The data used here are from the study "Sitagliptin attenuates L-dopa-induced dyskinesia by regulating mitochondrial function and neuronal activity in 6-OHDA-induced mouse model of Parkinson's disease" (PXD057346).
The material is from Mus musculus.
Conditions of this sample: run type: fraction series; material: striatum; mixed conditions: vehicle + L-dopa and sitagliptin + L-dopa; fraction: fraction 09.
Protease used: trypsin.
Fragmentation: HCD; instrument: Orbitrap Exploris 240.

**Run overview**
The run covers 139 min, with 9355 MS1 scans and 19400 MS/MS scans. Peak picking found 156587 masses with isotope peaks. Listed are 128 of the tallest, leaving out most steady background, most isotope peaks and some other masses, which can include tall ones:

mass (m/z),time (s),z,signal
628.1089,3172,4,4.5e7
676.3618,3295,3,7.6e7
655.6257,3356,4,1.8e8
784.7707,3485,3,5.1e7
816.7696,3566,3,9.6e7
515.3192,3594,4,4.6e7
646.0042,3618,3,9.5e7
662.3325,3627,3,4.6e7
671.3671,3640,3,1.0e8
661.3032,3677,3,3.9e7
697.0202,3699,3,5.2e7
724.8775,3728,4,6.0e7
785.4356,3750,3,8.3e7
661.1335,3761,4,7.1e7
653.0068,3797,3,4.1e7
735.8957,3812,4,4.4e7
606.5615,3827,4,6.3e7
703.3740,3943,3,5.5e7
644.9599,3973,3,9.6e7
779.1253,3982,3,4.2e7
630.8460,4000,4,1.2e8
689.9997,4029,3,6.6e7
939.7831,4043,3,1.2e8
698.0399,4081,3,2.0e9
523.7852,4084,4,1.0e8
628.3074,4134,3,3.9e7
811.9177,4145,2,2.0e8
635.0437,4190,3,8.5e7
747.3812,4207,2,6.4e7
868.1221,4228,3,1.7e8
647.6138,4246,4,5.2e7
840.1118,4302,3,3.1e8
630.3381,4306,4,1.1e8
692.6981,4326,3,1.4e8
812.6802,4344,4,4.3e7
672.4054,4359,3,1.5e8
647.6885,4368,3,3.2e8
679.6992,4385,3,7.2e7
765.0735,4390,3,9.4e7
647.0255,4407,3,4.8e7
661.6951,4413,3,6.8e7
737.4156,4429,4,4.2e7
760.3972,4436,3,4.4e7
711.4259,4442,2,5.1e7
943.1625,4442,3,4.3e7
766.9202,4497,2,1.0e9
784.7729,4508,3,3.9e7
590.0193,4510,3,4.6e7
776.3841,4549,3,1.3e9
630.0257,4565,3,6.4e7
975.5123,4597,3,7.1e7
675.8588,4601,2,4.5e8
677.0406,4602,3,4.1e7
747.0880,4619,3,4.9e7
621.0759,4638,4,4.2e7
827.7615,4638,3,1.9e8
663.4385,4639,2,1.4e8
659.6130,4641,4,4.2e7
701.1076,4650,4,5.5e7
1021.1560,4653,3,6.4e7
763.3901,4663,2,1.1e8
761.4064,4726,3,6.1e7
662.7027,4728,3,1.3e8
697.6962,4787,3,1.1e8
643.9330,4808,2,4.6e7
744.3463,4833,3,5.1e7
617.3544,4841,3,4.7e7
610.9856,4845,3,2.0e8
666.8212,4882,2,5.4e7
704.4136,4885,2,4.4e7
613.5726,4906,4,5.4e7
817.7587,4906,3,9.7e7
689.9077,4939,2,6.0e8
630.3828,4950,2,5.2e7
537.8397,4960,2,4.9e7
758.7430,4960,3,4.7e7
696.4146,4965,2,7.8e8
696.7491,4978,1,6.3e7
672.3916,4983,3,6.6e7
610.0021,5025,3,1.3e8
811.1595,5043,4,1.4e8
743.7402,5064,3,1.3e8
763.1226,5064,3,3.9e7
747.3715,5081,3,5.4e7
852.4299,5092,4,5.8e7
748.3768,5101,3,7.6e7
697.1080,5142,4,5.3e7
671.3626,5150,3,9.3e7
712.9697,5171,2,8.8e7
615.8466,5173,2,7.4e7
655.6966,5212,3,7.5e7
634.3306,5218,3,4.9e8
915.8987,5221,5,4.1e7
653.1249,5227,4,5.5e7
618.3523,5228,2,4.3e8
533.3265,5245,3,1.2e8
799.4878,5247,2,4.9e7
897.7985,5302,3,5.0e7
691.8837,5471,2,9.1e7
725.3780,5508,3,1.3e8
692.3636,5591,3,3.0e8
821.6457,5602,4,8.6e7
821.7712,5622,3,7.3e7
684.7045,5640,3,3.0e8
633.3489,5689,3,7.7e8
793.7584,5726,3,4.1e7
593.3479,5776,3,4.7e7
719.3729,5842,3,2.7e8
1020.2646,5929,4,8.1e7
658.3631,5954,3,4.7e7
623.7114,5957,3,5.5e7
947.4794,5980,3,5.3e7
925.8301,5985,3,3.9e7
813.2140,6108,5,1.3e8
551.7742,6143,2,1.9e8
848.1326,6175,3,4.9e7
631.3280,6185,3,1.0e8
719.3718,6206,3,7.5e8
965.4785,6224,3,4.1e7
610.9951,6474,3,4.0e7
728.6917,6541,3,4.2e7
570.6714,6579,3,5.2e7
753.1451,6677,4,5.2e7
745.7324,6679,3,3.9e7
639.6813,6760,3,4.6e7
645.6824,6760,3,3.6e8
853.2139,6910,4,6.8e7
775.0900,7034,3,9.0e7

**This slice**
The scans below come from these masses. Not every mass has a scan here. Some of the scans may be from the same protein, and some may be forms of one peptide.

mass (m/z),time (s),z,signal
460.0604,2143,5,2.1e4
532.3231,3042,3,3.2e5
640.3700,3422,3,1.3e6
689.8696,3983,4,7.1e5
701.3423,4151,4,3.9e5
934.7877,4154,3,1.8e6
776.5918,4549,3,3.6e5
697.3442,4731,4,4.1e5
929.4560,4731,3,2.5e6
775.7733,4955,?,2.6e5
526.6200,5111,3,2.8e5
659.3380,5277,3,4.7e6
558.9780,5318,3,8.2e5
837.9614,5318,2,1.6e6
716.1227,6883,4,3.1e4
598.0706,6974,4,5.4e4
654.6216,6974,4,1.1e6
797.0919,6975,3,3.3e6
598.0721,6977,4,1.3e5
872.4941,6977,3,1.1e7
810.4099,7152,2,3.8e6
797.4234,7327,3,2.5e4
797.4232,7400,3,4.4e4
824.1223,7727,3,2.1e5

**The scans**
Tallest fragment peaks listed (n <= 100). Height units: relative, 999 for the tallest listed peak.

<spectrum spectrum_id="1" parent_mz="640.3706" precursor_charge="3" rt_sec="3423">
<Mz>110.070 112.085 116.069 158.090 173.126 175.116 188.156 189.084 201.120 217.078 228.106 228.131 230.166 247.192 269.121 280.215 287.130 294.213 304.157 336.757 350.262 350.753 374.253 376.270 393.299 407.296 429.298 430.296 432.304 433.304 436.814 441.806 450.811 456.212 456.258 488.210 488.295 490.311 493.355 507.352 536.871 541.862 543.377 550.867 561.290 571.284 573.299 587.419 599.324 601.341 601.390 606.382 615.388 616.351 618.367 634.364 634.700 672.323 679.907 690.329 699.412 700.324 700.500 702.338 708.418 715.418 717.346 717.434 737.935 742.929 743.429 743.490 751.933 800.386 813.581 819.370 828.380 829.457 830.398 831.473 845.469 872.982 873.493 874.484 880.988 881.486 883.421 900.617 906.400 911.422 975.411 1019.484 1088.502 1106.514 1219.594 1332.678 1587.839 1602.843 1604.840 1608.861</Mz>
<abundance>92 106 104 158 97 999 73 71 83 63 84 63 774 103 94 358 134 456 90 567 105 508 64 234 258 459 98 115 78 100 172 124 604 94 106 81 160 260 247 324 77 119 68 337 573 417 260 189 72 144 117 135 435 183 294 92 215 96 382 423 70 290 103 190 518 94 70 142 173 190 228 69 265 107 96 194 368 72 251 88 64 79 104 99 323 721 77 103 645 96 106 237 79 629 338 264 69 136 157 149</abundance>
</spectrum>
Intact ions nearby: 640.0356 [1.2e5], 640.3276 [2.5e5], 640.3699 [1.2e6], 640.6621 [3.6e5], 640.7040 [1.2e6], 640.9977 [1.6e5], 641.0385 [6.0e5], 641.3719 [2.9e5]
Sequences that fit:
* [TMT6plex]-K[TMT6plex]ILSLSEEGSLER (very strong)
Source protein: Rap guanine nucleotide exchange factor 2 (Rapgef2, Q8CHG7)
Ions assigned: 175.116 (y(1)) | 304.157 (y(2)) | 561.290 (y(5)) | 690.329 (y(6)) | 819.370 (y(7)) | 906.400 (y(8)) | 1019.484 (y(9)) | 1106.514 (y(10)) | 1219.594 (y(11)) | 1332.678 (y(12)) | 587.419 (b(1)) | 294.213 (b(1)^2+) | 700.500 (b(2)) | 350.753 (b(2)^2+) | 813.581 (b(3)) | 407.296 (b(3)^2+) | 900.617 (b(4)) | 450.811 (b(4)^2+) | 507.352 (b(5)^2+) | 550.867 (b(6)^2+) | 615.388 (b(7)^2+) | 679.907 (b(8)^2+) | 708.418 (b(9)^2+) | 751.933 (b(10)^2+) | 158.090 (y(1)-NH3) | 287.130 (y(2)-NH3) | 672.323 (y(6)-H2O) | 1088.502 (y(10)-H2O) | 441.806 (b(4)-H2O^2+) | 541.862 (b(6)-H2O^2+) | 606.382 (b(7)-H2O^2+) | 699.412 (b(9)-H2O^2+) | 742.929 (b(10)-H2O^2+) | 634.364 (p-H2O^3+) | 173.126 (int. LS-CO) | 189.084 (int. SE-CO) | 201.120 (int. LS) | 217.078 (int. SE) | 112.085 (immonium R-NH3) | 230.166 (tag ion) | 743.429 (b(10)-H2O^2+ isotope)

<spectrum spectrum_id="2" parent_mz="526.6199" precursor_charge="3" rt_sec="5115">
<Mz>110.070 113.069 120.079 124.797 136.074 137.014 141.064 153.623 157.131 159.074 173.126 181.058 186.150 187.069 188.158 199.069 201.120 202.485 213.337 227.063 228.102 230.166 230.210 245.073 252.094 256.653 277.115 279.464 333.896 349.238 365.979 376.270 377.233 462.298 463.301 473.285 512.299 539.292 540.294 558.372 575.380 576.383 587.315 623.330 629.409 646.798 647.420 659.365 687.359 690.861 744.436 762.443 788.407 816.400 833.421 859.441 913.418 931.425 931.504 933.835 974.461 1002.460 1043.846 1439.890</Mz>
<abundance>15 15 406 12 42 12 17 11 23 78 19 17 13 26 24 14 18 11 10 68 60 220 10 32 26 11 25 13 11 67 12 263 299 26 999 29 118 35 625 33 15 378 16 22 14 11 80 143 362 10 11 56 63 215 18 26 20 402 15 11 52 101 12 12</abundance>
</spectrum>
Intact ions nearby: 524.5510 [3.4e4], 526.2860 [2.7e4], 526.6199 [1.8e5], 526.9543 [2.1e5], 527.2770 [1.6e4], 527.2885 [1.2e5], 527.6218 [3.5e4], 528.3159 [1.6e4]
Sequences that fit:
* [TMT6plex]-FYFEN[Deamidated]ALSK[TMT6plex] (very strong)
Source protein: Calcium/calmodulin-dependent protein kinase type II subunit delta (Camk2d, Q6PHZ2)
Ions assigned: 376.270 (y(1)) | 463.301 (y(2)) | 576.383 (y(3)) | 647.420 (y(4)) | 762.443 (y(5)) | 377.233 (b(1)) | 540.294 (b(2)) | 687.359 (b(3)) | 816.400 (b(4)) | 931.425 (b(5)) | 1002.460 (b(6)) | 558.372 (y(3)-H2O) | 629.409 (y(4)-H2O) | 744.436 (y(5)-H2O) | 913.418 (b(5)-H2O) | 349.238 (a(1)) | 512.299 (a(2)) | 659.365 (a(3)) | 788.407 (a(4)) | 974.461 (a(6)) | 159.074 (int. N[Deamidated]A-CO) | 173.126 (int. LS-CO) | 187.069 (int. N[Deamidated]A) | 201.120 (int. LS) | 227.063 (int. EN[Deamidated]-H2O) | 245.073 (int. EN[Deamidated]) | 277.115 (int. FE) | 120.079 (immonium F) | 136.074 (immonium Y) | 230.166 (tag ion)

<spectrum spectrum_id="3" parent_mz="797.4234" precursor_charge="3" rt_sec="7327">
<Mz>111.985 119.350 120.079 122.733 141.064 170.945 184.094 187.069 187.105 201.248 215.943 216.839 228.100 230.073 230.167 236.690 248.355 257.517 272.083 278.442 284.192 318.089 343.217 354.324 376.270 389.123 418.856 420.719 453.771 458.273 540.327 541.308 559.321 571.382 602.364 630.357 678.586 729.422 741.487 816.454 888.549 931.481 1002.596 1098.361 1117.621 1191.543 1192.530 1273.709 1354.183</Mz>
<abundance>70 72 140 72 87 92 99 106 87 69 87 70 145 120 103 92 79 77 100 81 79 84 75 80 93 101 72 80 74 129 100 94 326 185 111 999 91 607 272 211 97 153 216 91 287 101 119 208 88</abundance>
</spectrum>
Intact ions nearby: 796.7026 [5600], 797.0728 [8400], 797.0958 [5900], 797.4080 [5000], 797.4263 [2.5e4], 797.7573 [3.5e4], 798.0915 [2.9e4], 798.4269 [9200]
Sequences that fit:
* [TMT6plex]-DLTAVSN[Deamidated]NAGVDNFGLGLLLR at M+1 (moderate)
* [TMT6plex]-DLTAVSN[Deamidated]N[Deamidated]AGVDNFGLGLLLR (very weak)
Deamidation and a 13C precursor both add about 1 Da.
Source protein: Succinyl-CoA:3-ketoacid coenzyme A transferase 1, mitochondrial (Oxct1, Q9D0K2)
Ions assigned for the leading candidate: 571.382 (y(5)) | 741.487 (y(7)) | 888.549 (y(8)) | 1002.596 (y(9)) | 1117.621 (y(10)) | 1273.709 (y(12)) | 458.273 (b(2)) | 559.321 (b(3)) | 630.357 (b(4)) | 729.422 (b(5)) | 816.454 (b(6)) | 931.481 (b(7)) | 541.308 (b(3)-H2O) | 602.364 (a(4)) | 187.105 (int. VS) | 230.073 (int. N[Deamidated]N) | 284.192 (int. LGL) | 120.079 (immonium F) | 230.167 (tag ion)

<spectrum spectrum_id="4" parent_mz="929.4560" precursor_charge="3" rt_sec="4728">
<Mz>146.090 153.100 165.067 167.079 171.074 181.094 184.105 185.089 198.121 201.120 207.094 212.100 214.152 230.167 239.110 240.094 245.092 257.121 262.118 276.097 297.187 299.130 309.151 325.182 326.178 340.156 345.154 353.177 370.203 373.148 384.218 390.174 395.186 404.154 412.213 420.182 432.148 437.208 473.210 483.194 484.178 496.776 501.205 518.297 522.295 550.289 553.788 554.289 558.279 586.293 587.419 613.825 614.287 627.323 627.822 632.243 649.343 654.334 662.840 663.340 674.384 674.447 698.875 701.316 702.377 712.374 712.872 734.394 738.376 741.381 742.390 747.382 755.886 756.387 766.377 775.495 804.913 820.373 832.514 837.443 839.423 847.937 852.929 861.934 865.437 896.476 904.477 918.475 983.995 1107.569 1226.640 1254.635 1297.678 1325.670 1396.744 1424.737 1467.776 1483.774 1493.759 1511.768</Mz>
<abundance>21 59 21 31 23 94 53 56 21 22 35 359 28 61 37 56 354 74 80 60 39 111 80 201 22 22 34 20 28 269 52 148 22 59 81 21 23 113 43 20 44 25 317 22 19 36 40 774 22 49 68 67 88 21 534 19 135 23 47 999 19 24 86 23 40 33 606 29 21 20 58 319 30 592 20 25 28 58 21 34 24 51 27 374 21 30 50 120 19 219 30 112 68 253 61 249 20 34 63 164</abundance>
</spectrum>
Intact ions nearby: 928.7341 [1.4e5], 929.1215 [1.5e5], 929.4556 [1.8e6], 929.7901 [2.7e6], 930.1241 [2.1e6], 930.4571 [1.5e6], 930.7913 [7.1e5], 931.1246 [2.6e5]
Sequences that fit:
* [TMT6plex]-K[TMT6plex]STGC[Carbamidomethyl]DFAVSPNLMPM[Oxidation]QQIST (very strong)
Source protein: Succinyl-CoA:3-ketoacid coenzyme A transferase 1, mitochondrial (Oxct1, Q9D0K2)
Ions assigned: 207.094 (y(2)) | 820.373 (y(7)) | 587.419 (b(1)) | 674.447 (b(2)) | 775.495 (b(3)) | 832.514 (b(4)) | 496.776 (b(5)^2+) | 1107.569 (b(6)) | 554.289 (b(6)^2+) | 1254.635 (b(7)) | 627.822 (b(7)^2+) | 1325.670 (b(8)) | 663.340 (b(8)^2+) | 1424.737 (b(9)) | 712.872 (b(9)^2+) | 1511.768 (b(10)) | 756.387 (b(10)^2+) | 804.913 (b(11)^2+) | 861.934 (b(12)^2+) | 918.475 (b(13)^2+) | 983.995 (b(14)^2+) | 558.279 (y(5)-H2O) | 654.334 (b(8)-H2O^2+) | 1493.759 (b(10)-H2O) | 747.382 (b(10)-H2O^2+) | 852.929 (b(12)-H2O^2+) | 1226.640 (a(7)) | 1297.678 (a(8)) | 1396.744 (a(9)) | 1483.774 (a(10)) | 167.079 (int. SP-H2O) | 184.105 (int. PN-CO) | 185.089 (int. SP) | 201.120 (int. IS) | 212.100 (int. PN) | 245.092 (int. PM[Oxidation]) | 257.121 (int. QQ) | 276.097 (int. M[Oxidation]Q) | 299.130 (int. SPN) | 325.182 (int. PNL) | 370.203 (int. QQI) | 373.148 (int. PM[Oxidation]Q) | 404.154 (int. M[Oxidation]QQ) | 412.213 (int. SPNL) | 501.205 (int. PM[Oxidation]QQ) | 614.287 (int. PM[Oxidation]QQI) | 701.316 (int. PM[Oxidation]QQIS) | 230.167 (tag ion)

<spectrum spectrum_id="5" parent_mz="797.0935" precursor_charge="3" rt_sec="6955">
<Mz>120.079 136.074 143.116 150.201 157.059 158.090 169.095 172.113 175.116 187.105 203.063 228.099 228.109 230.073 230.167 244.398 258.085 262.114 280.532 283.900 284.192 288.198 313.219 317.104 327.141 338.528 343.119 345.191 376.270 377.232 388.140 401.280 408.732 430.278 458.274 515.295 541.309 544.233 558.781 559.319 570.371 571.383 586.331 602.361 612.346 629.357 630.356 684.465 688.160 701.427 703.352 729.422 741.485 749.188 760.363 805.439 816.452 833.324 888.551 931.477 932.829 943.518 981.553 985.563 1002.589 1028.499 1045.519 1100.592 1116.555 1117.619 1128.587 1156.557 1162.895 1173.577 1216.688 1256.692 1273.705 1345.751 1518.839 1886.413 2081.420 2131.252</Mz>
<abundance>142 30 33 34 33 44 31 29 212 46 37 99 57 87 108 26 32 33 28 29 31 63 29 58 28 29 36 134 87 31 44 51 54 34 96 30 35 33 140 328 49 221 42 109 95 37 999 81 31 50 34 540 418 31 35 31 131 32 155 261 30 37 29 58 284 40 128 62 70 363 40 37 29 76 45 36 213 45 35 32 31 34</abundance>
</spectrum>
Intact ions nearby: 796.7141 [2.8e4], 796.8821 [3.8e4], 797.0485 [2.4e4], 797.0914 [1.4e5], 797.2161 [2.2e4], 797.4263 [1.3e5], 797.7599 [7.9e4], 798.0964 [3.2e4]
Sequences that fit:
* [TMT6plex]-DLTAVSN[Deamidated]NAGVDNFGLGLLLR (strong)
Source protein: Succinyl-CoA:3-ketoacid coenzyme A transferase 1, mitochondrial (Oxct1, Q9D0K2)
Ions assigned: 175.116 (y(1)) | 288.198 (y(2)) | 401.280 (y(3)) | 571.383 (y(5)) | 684.465 (y(6)) | 741.485 (y(7)) | 888.551 (y(8)) | 1002.589 (y(9)) | 1117.619 (y(10)) | 1216.688 (y(11)) | 1273.705 (y(12)) | 345.191 (b(1)) | 458.274 (b(2)) | 559.319 (b(3)) | 630.356 (b(4)) | 729.422 (b(5)) | 816.452 (b(6)) | 931.477 (b(7)) | 1045.519 (b(8)) | 1116.555 (b(9)) | 1173.577 (b(10)) | 158.090 (y(1)-NH3) | 985.563 (y(9)-NH3) | 1100.592 (y(10)-NH3) | 541.309 (b(3)-H2O) | 612.346 (b(4)-H2O) | 1028.499 (b(8)-NH3) | 1156.557 (b(10)-NH3) | 430.278 (a(2)) | 602.361 (a(4)) | 701.427 (a(5)) | 169.095 (int. VS-H2O) | 187.105 (int. VS) | 203.063 (int. SN[Deamidated]) | 230.073 (int. N[Deamidated]N) | 262.114 (int. NF) | 284.192 (int. LGL) | 317.104 (int. SN[Deamidated]N) | 388.140 (int. SN[Deamidated]NA) | 120.079 (immonium F) | 230.167 (tag ion)

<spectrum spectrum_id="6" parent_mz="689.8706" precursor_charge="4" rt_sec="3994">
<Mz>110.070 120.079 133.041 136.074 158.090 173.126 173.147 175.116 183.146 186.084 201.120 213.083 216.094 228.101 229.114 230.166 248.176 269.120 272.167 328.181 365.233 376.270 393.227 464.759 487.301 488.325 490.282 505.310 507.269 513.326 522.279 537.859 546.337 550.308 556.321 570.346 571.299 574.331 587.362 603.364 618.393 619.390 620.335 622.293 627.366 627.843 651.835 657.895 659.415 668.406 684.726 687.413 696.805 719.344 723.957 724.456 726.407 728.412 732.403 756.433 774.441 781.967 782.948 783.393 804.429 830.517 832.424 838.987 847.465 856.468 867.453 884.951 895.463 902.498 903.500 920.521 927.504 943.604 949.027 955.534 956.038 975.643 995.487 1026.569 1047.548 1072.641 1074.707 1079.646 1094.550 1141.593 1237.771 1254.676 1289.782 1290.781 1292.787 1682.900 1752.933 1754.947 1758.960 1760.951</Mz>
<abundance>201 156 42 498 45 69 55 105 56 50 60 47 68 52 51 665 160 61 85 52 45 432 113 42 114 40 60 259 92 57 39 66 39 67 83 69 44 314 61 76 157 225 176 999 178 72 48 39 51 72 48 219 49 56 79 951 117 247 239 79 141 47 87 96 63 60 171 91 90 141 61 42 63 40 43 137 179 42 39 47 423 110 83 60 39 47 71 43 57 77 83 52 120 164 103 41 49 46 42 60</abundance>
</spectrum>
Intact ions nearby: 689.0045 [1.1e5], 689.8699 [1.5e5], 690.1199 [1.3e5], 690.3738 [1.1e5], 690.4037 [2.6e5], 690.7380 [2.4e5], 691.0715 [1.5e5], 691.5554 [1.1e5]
Sequences that fit:
* [TMT6plex]-SLGSLSQGSANATVLDVAQTGGHK[TMT6plex] (very strong)
Source protein: Rap guanine nucleotide exchange factor 2 (Rapgef2, Q8CHG7)
Ions assigned: 376.270 (y(1)) | 513.326 (y(2)) | 570.346 (y(3)) | 627.366 (y(4)) | 728.412 (y(5)) | 856.468 (y(6)) | 927.504 (y(7)) | 1026.569 (y(8)) | 1141.593 (y(9)) | 571.299 (y(9)^2+) | 1254.676 (y(10)) | 627.843 (y(10)^2+) | 487.301 (b(3)) | 574.331 (b(4)) | 687.413 (b(5)) | 774.441 (b(6)) | 902.498 (b(7)) | 556.321 (b(4)-H2O) | 756.433 (b(6)-H2O) | 546.337 (a(4)) | 659.415 (a(5)) | 216.094 (int. GSA) | 328.181 (int. VLD) | 110.070 (immonium H) | 230.166 (tag ion) | 903.500 (b(7) isotope)
Probable second peptide in the scan: [TMT6plex]-YNDPIYVK[TMT6plex]LEK[TMT6plex]/3 at m/z 690.40, with 505.310 (y(2)) | 507.269 (b(2)) | 618.393 (y(3)) | 622.293 (b(3)) | 719.344 (b(4)) | 832.424 (b(5)) | 975.643 (y(4)) | 995.487 (b(6)) | 1074.707 (y(5)) | 1094.550 (b(7)) | 1237.771 (y(6))

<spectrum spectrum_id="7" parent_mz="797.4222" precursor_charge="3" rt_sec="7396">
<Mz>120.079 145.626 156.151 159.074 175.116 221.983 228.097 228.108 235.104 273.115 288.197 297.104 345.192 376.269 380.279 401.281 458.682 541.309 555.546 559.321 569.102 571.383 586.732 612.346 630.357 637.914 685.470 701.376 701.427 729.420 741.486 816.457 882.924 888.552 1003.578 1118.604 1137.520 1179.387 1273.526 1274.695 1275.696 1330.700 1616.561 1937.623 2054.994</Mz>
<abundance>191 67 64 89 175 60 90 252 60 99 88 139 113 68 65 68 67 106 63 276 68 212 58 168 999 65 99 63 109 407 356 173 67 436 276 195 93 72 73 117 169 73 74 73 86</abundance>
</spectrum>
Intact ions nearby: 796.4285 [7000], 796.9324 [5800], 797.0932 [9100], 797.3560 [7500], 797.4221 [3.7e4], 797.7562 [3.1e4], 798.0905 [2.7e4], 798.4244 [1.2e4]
Sequences that fit:
* [TMT6plex]-DLTAVSNNAGVDN[Deamidated]FGLGLLLR at M+1 (very weak)
* [TMT6plex]-DLTAVSNN[Deamidated]AGVDN[Deamidated]FGLGLLLR (very weak)
* [TMT6plex]-DLTAVSN[Deamidated]NAGVDN[Deamidated]FGLGLLLR (very weak)
Source protein: Succinyl-CoA:3-ketoacid coenzyme A transferase 1, mitochondrial (Oxct1, Q9D0K2)
Ions assigned for the leading candidate: 175.116 (y(1)) | 288.197 (y(2)) | 401.281 (y(3)) | 571.383 (y(5)) | 741.486 (y(7)) | 888.552 (y(8)) | 1003.578 (y(9)) | 1118.604 (y(10)) | 1274.695 (y(12)) | 345.192 (b(1)) | 559.321 (b(3)) | 630.357 (b(4)) | 729.420 (b(5)) | 816.457 (b(6)) | 541.309 (b(3)-H2O) | 612.346 (b(4)-H2O) | 701.427 (a(5)) | 120.079 (immonium F) | 1275.696 (y(12) isotope)

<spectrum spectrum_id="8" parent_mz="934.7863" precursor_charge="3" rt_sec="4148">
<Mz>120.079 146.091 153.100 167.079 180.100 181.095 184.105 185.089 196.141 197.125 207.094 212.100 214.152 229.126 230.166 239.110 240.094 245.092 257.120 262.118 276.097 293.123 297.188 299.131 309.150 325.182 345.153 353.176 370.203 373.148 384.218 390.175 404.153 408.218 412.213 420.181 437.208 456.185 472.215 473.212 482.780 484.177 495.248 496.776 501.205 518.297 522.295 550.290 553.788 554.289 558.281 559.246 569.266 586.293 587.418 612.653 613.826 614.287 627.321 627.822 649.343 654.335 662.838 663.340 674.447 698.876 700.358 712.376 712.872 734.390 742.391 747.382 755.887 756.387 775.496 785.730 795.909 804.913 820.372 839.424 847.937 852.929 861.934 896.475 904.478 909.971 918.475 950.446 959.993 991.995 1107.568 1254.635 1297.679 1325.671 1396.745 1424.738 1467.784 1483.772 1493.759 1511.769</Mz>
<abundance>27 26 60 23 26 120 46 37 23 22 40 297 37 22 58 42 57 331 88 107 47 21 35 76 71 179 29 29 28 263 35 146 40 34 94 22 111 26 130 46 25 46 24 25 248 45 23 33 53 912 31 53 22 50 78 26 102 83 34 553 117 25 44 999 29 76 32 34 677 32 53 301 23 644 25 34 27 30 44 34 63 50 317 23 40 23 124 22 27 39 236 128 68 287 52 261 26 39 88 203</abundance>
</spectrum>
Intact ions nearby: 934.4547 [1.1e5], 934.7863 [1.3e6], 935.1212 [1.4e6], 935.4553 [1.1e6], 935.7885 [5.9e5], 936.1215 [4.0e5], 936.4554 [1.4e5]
Relative to scan 4, the neutral mass is about 15.99 Da heavier. The peaks in common include that scan's b(9)^2+, b(10), b(10)^2+, b(11)^2+, b(12)^2+, b(13)^2+, y(2) and y(7). Moved by the same mass, divided by the ion's charge: that scan's b(14)^2+ to 991.995.
Sequences that fit:
* [TMT6plex]-K[TMT6plex]STGC[Carbamidomethyl]DFAVSPNLM[Oxidation]PM[Oxidation]QQIST (very strong)
Source protein: Succinyl-CoA:3-ketoacid coenzyme A transferase 1, mitochondrial (Oxct1, Q9D0K2)
Ions assigned: 207.094 (y(2)) | 820.372 (y(7)) | 587.418 (b(1)) | 674.447 (b(2)) | 775.496 (b(3)) | 496.776 (b(5)^2+) | 1107.568 (b(6)) | 554.289 (b(6)^2+) | 1254.635 (b(7)) | 627.822 (b(7)^2+) | 1325.671 (b(8)) | 663.340 (b(8)^2+) | 1424.738 (b(9)) | 712.872 (b(9)^2+) | 1511.769 (b(10)) | 756.387 (b(10)^2+) | 804.913 (b(11)^2+) | 861.934 (b(12)^2+) | 918.475 (b(13)^2+) | 991.995 (b(14)^2+) | 558.281 (y(5)-H2O) | 654.335 (b(8)-H2O^2+) | 1493.759 (b(10)-H2O) | 747.382 (b(10)-H2O^2+) | 795.909 (b(11)-H2O^2+) | 852.929 (b(12)-H2O^2+) | 1297.679 (a(8)) | 1396.745 (a(9)) | 1483.772 (a(10)) | 167.079 (int. SP-H2O) | 184.105 (int. PN-CO) | 185.089 (int. SP) | 212.100 (int. PN) | 229.126 (int. QQ-CO) | 245.092 (int. M[Oxidation]P) | 257.120 (int. QQ) | 276.097 (int. M[Oxidation]Q) | 299.131 (int. SPN) | 325.182 (int. PNL) | 370.203 (int. QQI) | 373.148 (int. PM[Oxidation]Q) | 404.153 (int. M[Oxidation]QQ) | 412.213 (int. SPNL) | 472.215 (int. PNLM[Oxidation]) | 501.205 (int. PM[Oxidation]QQ) | 569.266 (int. PNLM[Oxidation]P) | 614.287 (int. PM[Oxidation]QQI) | 120.079 (immonium F) | 230.166 (tag ion)

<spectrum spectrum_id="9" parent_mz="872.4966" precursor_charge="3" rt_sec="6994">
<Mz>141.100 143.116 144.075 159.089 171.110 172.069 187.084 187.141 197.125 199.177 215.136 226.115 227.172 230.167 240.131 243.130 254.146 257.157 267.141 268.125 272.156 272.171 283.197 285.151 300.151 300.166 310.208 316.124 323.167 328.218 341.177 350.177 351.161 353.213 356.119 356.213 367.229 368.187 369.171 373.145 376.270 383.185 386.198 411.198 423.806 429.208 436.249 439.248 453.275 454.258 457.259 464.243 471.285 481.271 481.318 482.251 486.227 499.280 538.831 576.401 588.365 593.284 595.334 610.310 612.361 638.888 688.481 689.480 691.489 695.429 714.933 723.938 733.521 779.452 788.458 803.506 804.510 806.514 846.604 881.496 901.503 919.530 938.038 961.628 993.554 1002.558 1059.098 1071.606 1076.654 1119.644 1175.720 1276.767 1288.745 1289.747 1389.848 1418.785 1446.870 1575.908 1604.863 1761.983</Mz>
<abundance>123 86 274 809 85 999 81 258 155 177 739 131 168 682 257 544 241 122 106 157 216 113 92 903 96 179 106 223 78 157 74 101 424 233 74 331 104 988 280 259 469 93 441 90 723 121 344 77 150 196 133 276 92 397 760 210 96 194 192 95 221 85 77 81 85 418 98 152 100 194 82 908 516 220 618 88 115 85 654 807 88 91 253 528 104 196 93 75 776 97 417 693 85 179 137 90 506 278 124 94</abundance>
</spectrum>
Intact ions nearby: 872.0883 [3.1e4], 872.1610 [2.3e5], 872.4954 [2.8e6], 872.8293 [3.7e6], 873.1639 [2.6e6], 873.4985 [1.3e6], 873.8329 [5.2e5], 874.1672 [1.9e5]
Sequences that fit:
* NGLTLIELWEGLTVDDIK[TMT6plex]K[TMT6plex] (very strong)
Source protein: Succinyl-CoA:3-ketoacid coenzyme A transferase 1, mitochondrial (Oxct1, Q9D0K2)
Ions assigned: 376.270 (y(1)) | 733.521 (y(2)) | 846.604 (y(3)) | 423.806 (y(3)^2+) | 961.628 (y(4)) | 481.318 (y(4)^2+) | 1076.654 (y(5)) | 538.831 (y(5)^2+) | 1175.720 (y(6)) | 588.365 (y(6)^2+) | 1276.767 (y(7)) | 638.888 (y(7)^2+) | 1389.848 (y(8)) | 695.429 (y(8)^2+) | 1446.870 (y(9)) | 723.938 (y(9)^2+) | 1575.908 (y(10)) | 788.458 (y(10)^2+) | 1761.983 (y(11)) | 881.496 (y(11)^2+) | 938.038 (y(12)^2+) | 1002.558 (y(13)^2+) | 1059.098 (y(14)^2+) | 172.069 (b(2)) | 285.151 (b(3)) | 386.198 (b(4)) | 499.280 (b(5)) | 612.361 (b(6)) | 714.933 (y(9)-H2O^2+) | 779.452 (y(10)-H2O^2+) | 993.554 (y(13)-H2O^2+) | 267.141 (b(3)-H2O) | 268.125 (b(3)-NH3) | 368.187 (b(4)-H2O) | 369.171 (b(4)-NH3) | 481.271 (b(5)-H2O) | 482.251 (b(5)-NH3) | 595.334 (b(6)-NH3) | 144.075 (a(2)) | 257.157 (a(3)) | 471.285 (a(5)) | 143.116 (int. GL-CO) | 171.110 (int. GL) | 187.141 (int. LT-CO) | 197.125 (int. LT-H2O) | 199.177 (int. LI-CO) | 215.136 (int. LT) | 227.172 (int. LI) | 243.130 (int. IE) | 254.146 (int. GLT-H2O) | 272.156 (int. GLT) | 272.171 (int. LW-CO) | 300.151 (int. EGL) | 300.166 (int. LW) | 310.208 (int. LTL-H2O) | 316.124 (int. WE) | 328.218 (int. LTL) | 356.213 (int. LIE) | 373.145 (int. WEG) | 411.198 (int. ELW-H2O) | 429.208 (int. ELW) | 457.259 (int. TLIE) | 486.227 (int. LWEG) | 159.089 (immonium W) | 230.167 (tag ion)

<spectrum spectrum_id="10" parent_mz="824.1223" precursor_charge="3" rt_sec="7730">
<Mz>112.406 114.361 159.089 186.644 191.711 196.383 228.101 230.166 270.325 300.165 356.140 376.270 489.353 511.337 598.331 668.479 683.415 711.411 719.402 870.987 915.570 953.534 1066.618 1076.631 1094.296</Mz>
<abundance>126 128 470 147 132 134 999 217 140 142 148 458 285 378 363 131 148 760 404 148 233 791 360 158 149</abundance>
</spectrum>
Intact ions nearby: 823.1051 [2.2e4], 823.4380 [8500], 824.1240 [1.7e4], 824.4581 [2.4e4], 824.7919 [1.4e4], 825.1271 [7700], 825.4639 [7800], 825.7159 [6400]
Sequences that fit:
* [TMT6plex]-N[Ammonia-loss]GLTLIELWEGLTVDDIK[TMT6plex] (very weak)
Source protein: Succinyl-CoA:3-ketoacid coenzyme A transferase 1, mitochondrial (Oxct1, Q9D0K2), if the peptide is right
Ions assigned: 376.270 (y(1)) | 489.353 (y(2)) | 719.402 (y(4)) | 598.331 (b(4)) | 711.411 (b(5)) | 953.534 (b(7)) | 1066.618 (b(8)) | 683.415 (a(5)) | 300.165 (int. LW) | 159.089 (immonium W) | 230.166 (tag ion)

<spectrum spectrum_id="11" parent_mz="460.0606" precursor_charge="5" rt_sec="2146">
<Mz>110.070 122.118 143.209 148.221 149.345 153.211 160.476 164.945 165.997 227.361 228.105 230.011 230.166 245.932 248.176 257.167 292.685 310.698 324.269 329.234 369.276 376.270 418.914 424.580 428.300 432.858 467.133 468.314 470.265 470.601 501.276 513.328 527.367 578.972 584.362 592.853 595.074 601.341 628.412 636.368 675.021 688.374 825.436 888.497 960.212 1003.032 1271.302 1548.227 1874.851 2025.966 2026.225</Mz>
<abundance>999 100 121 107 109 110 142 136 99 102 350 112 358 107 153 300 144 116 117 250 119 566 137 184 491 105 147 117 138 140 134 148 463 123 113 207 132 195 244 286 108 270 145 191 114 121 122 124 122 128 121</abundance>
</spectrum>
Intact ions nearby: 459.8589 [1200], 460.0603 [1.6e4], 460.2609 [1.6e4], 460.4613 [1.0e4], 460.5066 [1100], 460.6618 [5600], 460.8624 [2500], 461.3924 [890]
Sequences that fit:
* [TMT6plex]-VVVTMEHSAK[TMT6plex]GN[Deamidated]AHK[TMT6plex] (very strong)
Source protein: Succinyl-CoA:3-ketoacid coenzyme A transferase 1, mitochondrial (Oxct1, Q9D0K2)
Ions assigned: 376.270 (y(1)) | 513.328 (y(2)) | 257.167 (y(2)^2+) | 584.362 (y(3)) | 292.685 (y(3)^2+) | 592.853 (y(7)^2+) | 636.368 (y(8)^2+) | 424.580 (y(8)^3+) | 470.265 (y(9)^3+) | 329.234 (b(1)) | 428.300 (b(2)) | 527.367 (b(3)) | 628.412 (b(4)) | 888.497 (b(6)) | 601.341 (int. AK[TMT6plex]GN[Deamidated]) | 110.070 (immonium H) | 230.166 (tag ion) | 470.601 (y(9)^3+ isotope)

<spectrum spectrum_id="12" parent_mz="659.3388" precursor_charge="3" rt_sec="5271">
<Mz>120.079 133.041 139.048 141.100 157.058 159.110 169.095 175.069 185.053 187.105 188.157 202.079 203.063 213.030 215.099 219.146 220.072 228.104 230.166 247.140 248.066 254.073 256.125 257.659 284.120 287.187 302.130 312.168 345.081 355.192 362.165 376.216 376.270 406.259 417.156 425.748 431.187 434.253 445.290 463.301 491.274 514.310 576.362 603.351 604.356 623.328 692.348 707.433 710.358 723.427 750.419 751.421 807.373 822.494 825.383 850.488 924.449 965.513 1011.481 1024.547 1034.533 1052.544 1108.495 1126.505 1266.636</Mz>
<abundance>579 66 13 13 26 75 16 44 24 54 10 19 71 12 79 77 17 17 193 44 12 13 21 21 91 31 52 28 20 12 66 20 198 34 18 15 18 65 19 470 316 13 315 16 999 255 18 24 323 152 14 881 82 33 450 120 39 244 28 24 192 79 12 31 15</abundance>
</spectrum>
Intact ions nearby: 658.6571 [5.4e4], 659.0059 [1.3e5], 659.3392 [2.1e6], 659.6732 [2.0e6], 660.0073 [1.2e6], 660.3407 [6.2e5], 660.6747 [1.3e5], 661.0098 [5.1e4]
Sequences that fit:
* [TMT6plex]-GFGIFVDSVDSC[Carbamidomethyl]SK[TMT6plex] (very strong)
Source protein: Rap guanine nucleotide exchange factor 2 (Rapgef2, Q8CHG7)
Ions assigned: 376.270 (y(1)) | 463.301 (y(2)) | 623.328 (y(3)) | 312.168 (y(3)^2+) | 710.358 (y(4)) | 825.383 (y(5)) | 924.449 (y(6)) | 1011.481 (y(7)) | 1126.505 (y(8)) | 287.187 (b(1)) | 434.253 (b(2)) | 491.274 (b(3)) | 604.356 (b(4)) | 751.421 (b(5)) | 850.488 (b(6)) | 965.513 (b(7)) | 1052.544 (b(8)) | 1266.636 (b(10)) | 445.290 (y(2)-H2O) | 692.348 (y(4)-H2O) | 807.373 (y(5)-H2O) | 1108.495 (y(8)-H2O) | 1034.533 (b(8)-H2O) | 406.259 (a(2)) | 576.362 (a(4)) | 723.427 (a(5)) | 822.494 (a(6)) | 1024.547 (a(8)) | 159.110 (int. SV-CO) | 169.095 (int. SV-H2O) | 175.069 (int. DS-CO) | 185.053 (int. DS-H2O) | 187.105 (int. SV) | 203.063 (int. DS) | 215.099 (int. VD) | 219.146 (int. FV-CO) | 220.072 (int. SC[Carbamidomethyl]-CO) | 247.140 (int. FV) | 248.066 (int. SC[Carbamidomethyl]) | 284.120 (int. VDS-H2O) | 302.130 (int. VDS) | 362.165 (int. FVD) | 417.156 (int. DSVD) | 120.079 (immonium F) | 133.041 (immonium C(cam)) | 230.166 (tag ion)

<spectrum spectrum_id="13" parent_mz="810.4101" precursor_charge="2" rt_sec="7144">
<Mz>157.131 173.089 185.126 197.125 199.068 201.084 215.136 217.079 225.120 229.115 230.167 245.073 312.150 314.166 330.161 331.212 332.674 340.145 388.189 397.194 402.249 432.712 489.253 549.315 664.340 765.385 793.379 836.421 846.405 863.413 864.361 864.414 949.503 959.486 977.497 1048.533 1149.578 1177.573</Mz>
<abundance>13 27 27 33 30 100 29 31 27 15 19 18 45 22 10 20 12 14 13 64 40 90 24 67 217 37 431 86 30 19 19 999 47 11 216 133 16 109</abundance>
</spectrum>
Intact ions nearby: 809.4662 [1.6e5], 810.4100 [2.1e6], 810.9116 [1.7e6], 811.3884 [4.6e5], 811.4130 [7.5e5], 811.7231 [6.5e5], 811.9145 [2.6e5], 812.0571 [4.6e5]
Sequences that fit: not identified

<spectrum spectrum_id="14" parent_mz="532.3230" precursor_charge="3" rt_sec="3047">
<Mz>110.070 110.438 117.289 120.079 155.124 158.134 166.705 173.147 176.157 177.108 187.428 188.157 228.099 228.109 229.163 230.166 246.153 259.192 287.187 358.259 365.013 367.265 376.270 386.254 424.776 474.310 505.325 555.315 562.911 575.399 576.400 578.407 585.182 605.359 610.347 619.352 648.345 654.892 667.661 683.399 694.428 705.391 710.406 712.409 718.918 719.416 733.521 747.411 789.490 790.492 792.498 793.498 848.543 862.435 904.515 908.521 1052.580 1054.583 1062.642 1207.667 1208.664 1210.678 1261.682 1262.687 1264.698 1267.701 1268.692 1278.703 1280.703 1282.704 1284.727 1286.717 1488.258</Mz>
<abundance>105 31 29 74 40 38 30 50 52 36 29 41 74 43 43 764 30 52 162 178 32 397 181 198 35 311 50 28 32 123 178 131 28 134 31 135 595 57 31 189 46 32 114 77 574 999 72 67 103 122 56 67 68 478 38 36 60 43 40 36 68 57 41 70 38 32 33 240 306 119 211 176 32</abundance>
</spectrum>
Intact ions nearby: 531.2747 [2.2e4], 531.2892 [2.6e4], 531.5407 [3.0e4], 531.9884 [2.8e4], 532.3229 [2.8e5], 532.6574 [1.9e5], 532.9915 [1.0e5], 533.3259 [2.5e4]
Sequences that fit:
* [TMT6plex]-GVFDVDK[TMT6plex]K[TMT6plex] (very strong)
Source protein: Succinyl-CoA:3-ketoacid coenzyme A transferase 1, mitochondrial (Oxct1, Q9D0K2)
Ions assigned: 376.270 (y(1)) | 733.521 (y(2)) | 367.265 (y(2)^2+) | 848.543 (y(3)) | 424.776 (y(3)^2+) | 474.310 (y(4)^2+) | 1062.642 (y(5)) | 605.359 (y(6)^2+) | 654.892 (y(7)^2+) | 287.187 (b(1)) | 386.254 (b(2)) | 648.345 (b(4)) | 747.411 (b(5)) | 862.435 (b(6)) | 610.347 (b(7)^2+) | 259.192 (a(1)) | 358.259 (a(2)) | 505.325 (a(3)) | 719.416 (a(5)) | 120.079 (immonium F) | 230.166 (tag ion)

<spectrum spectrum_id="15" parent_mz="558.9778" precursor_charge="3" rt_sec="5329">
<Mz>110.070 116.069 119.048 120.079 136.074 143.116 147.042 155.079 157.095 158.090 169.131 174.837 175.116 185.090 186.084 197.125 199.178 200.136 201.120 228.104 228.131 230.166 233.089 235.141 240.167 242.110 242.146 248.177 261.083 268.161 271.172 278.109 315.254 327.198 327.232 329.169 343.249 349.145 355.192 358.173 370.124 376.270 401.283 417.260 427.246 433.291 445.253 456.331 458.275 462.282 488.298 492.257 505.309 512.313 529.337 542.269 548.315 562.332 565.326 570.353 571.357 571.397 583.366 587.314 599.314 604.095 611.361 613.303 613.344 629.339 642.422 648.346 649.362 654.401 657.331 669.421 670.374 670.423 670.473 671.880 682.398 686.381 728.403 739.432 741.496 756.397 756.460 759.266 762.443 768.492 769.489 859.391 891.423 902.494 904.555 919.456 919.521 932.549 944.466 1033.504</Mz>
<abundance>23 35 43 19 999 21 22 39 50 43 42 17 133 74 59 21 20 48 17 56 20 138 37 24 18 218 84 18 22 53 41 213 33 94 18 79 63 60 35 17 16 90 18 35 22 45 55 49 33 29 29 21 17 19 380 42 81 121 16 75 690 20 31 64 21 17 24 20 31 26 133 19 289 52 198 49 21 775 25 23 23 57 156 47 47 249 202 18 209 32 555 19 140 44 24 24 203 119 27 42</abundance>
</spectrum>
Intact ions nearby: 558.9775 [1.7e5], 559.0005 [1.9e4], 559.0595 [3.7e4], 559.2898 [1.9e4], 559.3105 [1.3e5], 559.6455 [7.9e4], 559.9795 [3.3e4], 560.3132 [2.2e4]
Sequences that fit:
* [TMT6plex]-GGTDPVYNIGALLR (very strong)
Source protein: Syntabulin (Sybu, Q8BHS8)
Ions assigned: 175.116 (y(1)) | 401.283 (y(3)) | 529.337 (y(5)) | 642.422 (y(6)) | 756.460 (y(7)) | 919.521 (y(8)) | 445.253 (b(3)) | 657.331 (b(5)) | 756.397 (b(6)) | 919.456 (b(7)) | 1033.504 (b(8)) | 158.090 (y(1)-NH3) | 271.172 (y(2)-NH3) | 512.313 (y(5)-NH3) | 739.432 (y(7)-NH3) | 902.494 (y(8)-NH3) | 427.246 (b(3)-H2O) | 542.269 (b(4)-H2O) | 417.260 (a(3)) | 629.339 (a(5)) | 728.403 (a(6)) | 242.146 (int. IGA) | 587.314 (int. PVYNI) | 136.074 (immonium Y) | 230.166 (tag ion)

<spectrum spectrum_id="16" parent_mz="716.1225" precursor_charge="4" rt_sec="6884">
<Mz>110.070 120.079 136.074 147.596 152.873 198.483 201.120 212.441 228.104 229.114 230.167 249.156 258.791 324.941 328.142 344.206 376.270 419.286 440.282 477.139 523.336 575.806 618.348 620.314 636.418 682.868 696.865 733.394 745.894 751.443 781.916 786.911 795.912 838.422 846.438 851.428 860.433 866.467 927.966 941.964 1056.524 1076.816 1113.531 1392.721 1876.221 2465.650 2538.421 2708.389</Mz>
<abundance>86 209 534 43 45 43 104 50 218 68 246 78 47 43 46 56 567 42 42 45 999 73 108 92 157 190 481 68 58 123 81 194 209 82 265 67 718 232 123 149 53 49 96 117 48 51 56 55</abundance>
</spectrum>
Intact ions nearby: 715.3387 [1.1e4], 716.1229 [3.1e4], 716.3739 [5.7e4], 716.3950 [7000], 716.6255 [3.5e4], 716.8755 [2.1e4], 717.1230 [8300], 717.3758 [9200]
Sequences that fit:
* [TMT6plex]-NFELFRNIEPTEYIDDLFK[TMT6plex] (very strong)
Source protein: Rap guanine nucleotide exchange factor 2 (Rapgef2, Q8CHG7)
Ions assigned: 376.270 (y(1)) | 523.336 (y(2)) | 636.418 (y(3)) | 751.443 (y(4)) | 866.467 (y(5)) | 344.206 (b(1)) | 620.314 (b(3)) | 733.394 (b(4)) | 575.806 (b(7)^2+) | 1392.721 (b(9)) | 696.865 (b(9)^2+) | 795.912 (b(11)^2+) | 860.433 (b(12)^2+) | 941.964 (b(13)^2+) | 1113.531 (b(16)^2+) | 1056.524 (y(15)-NH3^2+) | 786.911 (b(11)-H2O^2+) | 851.428 (b(12)-H2O^2+) | 201.120 (int. ID-CO) | 229.114 (int. ID) | 328.142 (int. EPT) | 120.079 (immonium F) | 136.074 (immonium Y) | 230.167 (tag ion)

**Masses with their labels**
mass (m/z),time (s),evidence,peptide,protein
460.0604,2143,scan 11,[TMT6plex]-VVVTMEHSAK[TMT6plex]GN[Deamidated]AHK[TMT6plex],Oxct1
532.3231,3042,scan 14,[TMT6plex]-GVFDVDK[TMT6plex]K[TMT6plex],Oxct1
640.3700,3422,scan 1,[TMT6plex]-K[TMT6plex]ILSLSEEGSLER,Rapgef2
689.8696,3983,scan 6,[TMT6plex]-SLGSLSQGSANATVLDVAQTGGHK[TMT6plex],Rapgef2
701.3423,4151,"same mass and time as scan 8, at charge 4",[TMT6plex]-K[TMT6plex]STGC[Carbamidomethyl]DFAVSPNLM[Oxidation]PM[Oxidation]QQIST,Oxct1
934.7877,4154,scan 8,[TMT6plex]-K[TMT6plex]STGC[Carbamidomethyl]DFAVSPNLM[Oxidation]PM[Oxidation]QQIST,Oxct1
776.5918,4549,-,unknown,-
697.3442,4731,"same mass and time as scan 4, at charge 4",[TMT6plex]-K[TMT6plex]STGC[Carbamidomethyl]DFAVSPNLMPM[Oxidation]QQIST,Oxct1
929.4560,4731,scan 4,[TMT6plex]-K[TMT6plex]STGC[Carbamidomethyl]DFAVSPNLMPM[Oxidation]QQIST,Oxct1
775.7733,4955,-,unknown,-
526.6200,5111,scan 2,[TMT6plex]-FYFEN[Deamidated]ALSK[TMT6plex],Camk2d
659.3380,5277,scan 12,[TMT6plex]-GFGIFVDSVDSC[Carbamidomethyl]SK[TMT6plex],Rapgef2
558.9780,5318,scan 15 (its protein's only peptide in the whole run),[TMT6plex]-GGTDPVYNIGALLR,Sybu (rests on one peptide)
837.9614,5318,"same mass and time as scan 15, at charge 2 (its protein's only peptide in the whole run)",[TMT6plex]-GGTDPVYNIGALLR,Sybu (rests on one peptide)
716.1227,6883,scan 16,[TMT6plex]-NFELFRNIEPTEYIDDLFK[TMT6plex],Rapgef2
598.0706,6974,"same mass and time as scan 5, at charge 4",[TMT6plex]-DLTAVSN[Deamidated]NAGVDNFGLGLLLR,Oxct1
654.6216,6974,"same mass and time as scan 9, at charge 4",NGLTLIELWEGLTVDDIK[TMT6plex]K[TMT6plex],Oxct1
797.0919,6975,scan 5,[TMT6plex]-DLTAVSN[Deamidated]NAGVDNFGLGLLLR,Oxct1
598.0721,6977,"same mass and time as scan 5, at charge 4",[TMT6plex]-DLTAVSN[Deamidated]NAGVDNFGLGLLLR,Oxct1
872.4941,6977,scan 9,NGLTLIELWEGLTVDDIK[TMT6plex]K[TMT6plex],Oxct1
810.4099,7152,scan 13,unknown,-
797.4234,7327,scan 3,[TMT6plex]-DLTAVSN[Deamidated]NAGVDNFGLGLLLR at M+1 (uncertain),Oxct1
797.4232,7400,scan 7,[TMT6plex]-DLTAVSNNAGVDN[Deamidated]FGLGLLLR at M+1 (modification uncertain),Oxct1
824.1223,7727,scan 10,[TMT6plex]-N[Ammonia-loss]GLTLIELWEGLTVDDIK[TMT6plex] (only a guess),"Oxct1, if the peptide is right"

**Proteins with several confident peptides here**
- Scans 1, 6, 12 and 16: 4 peptides of Rap guanine nucleotide exchange factor 2 (Rapgef2, Q8CHG7). These scans cover residues 408-421, 729-747, 930-953 and 1085-1097 of its 1496 residues.
- Scans 3, 4, 5, 7, 8, 9, 11 and 14: 5 peptides of Succinyl-CoA:3-ketoacid coenzyme A transferase 1, mitochondrial (Oxct1, Q9D0K2). These scans cover residues 84-104, 437-451 and 474-520 of its 520 residues. Scan 10 may belong here too.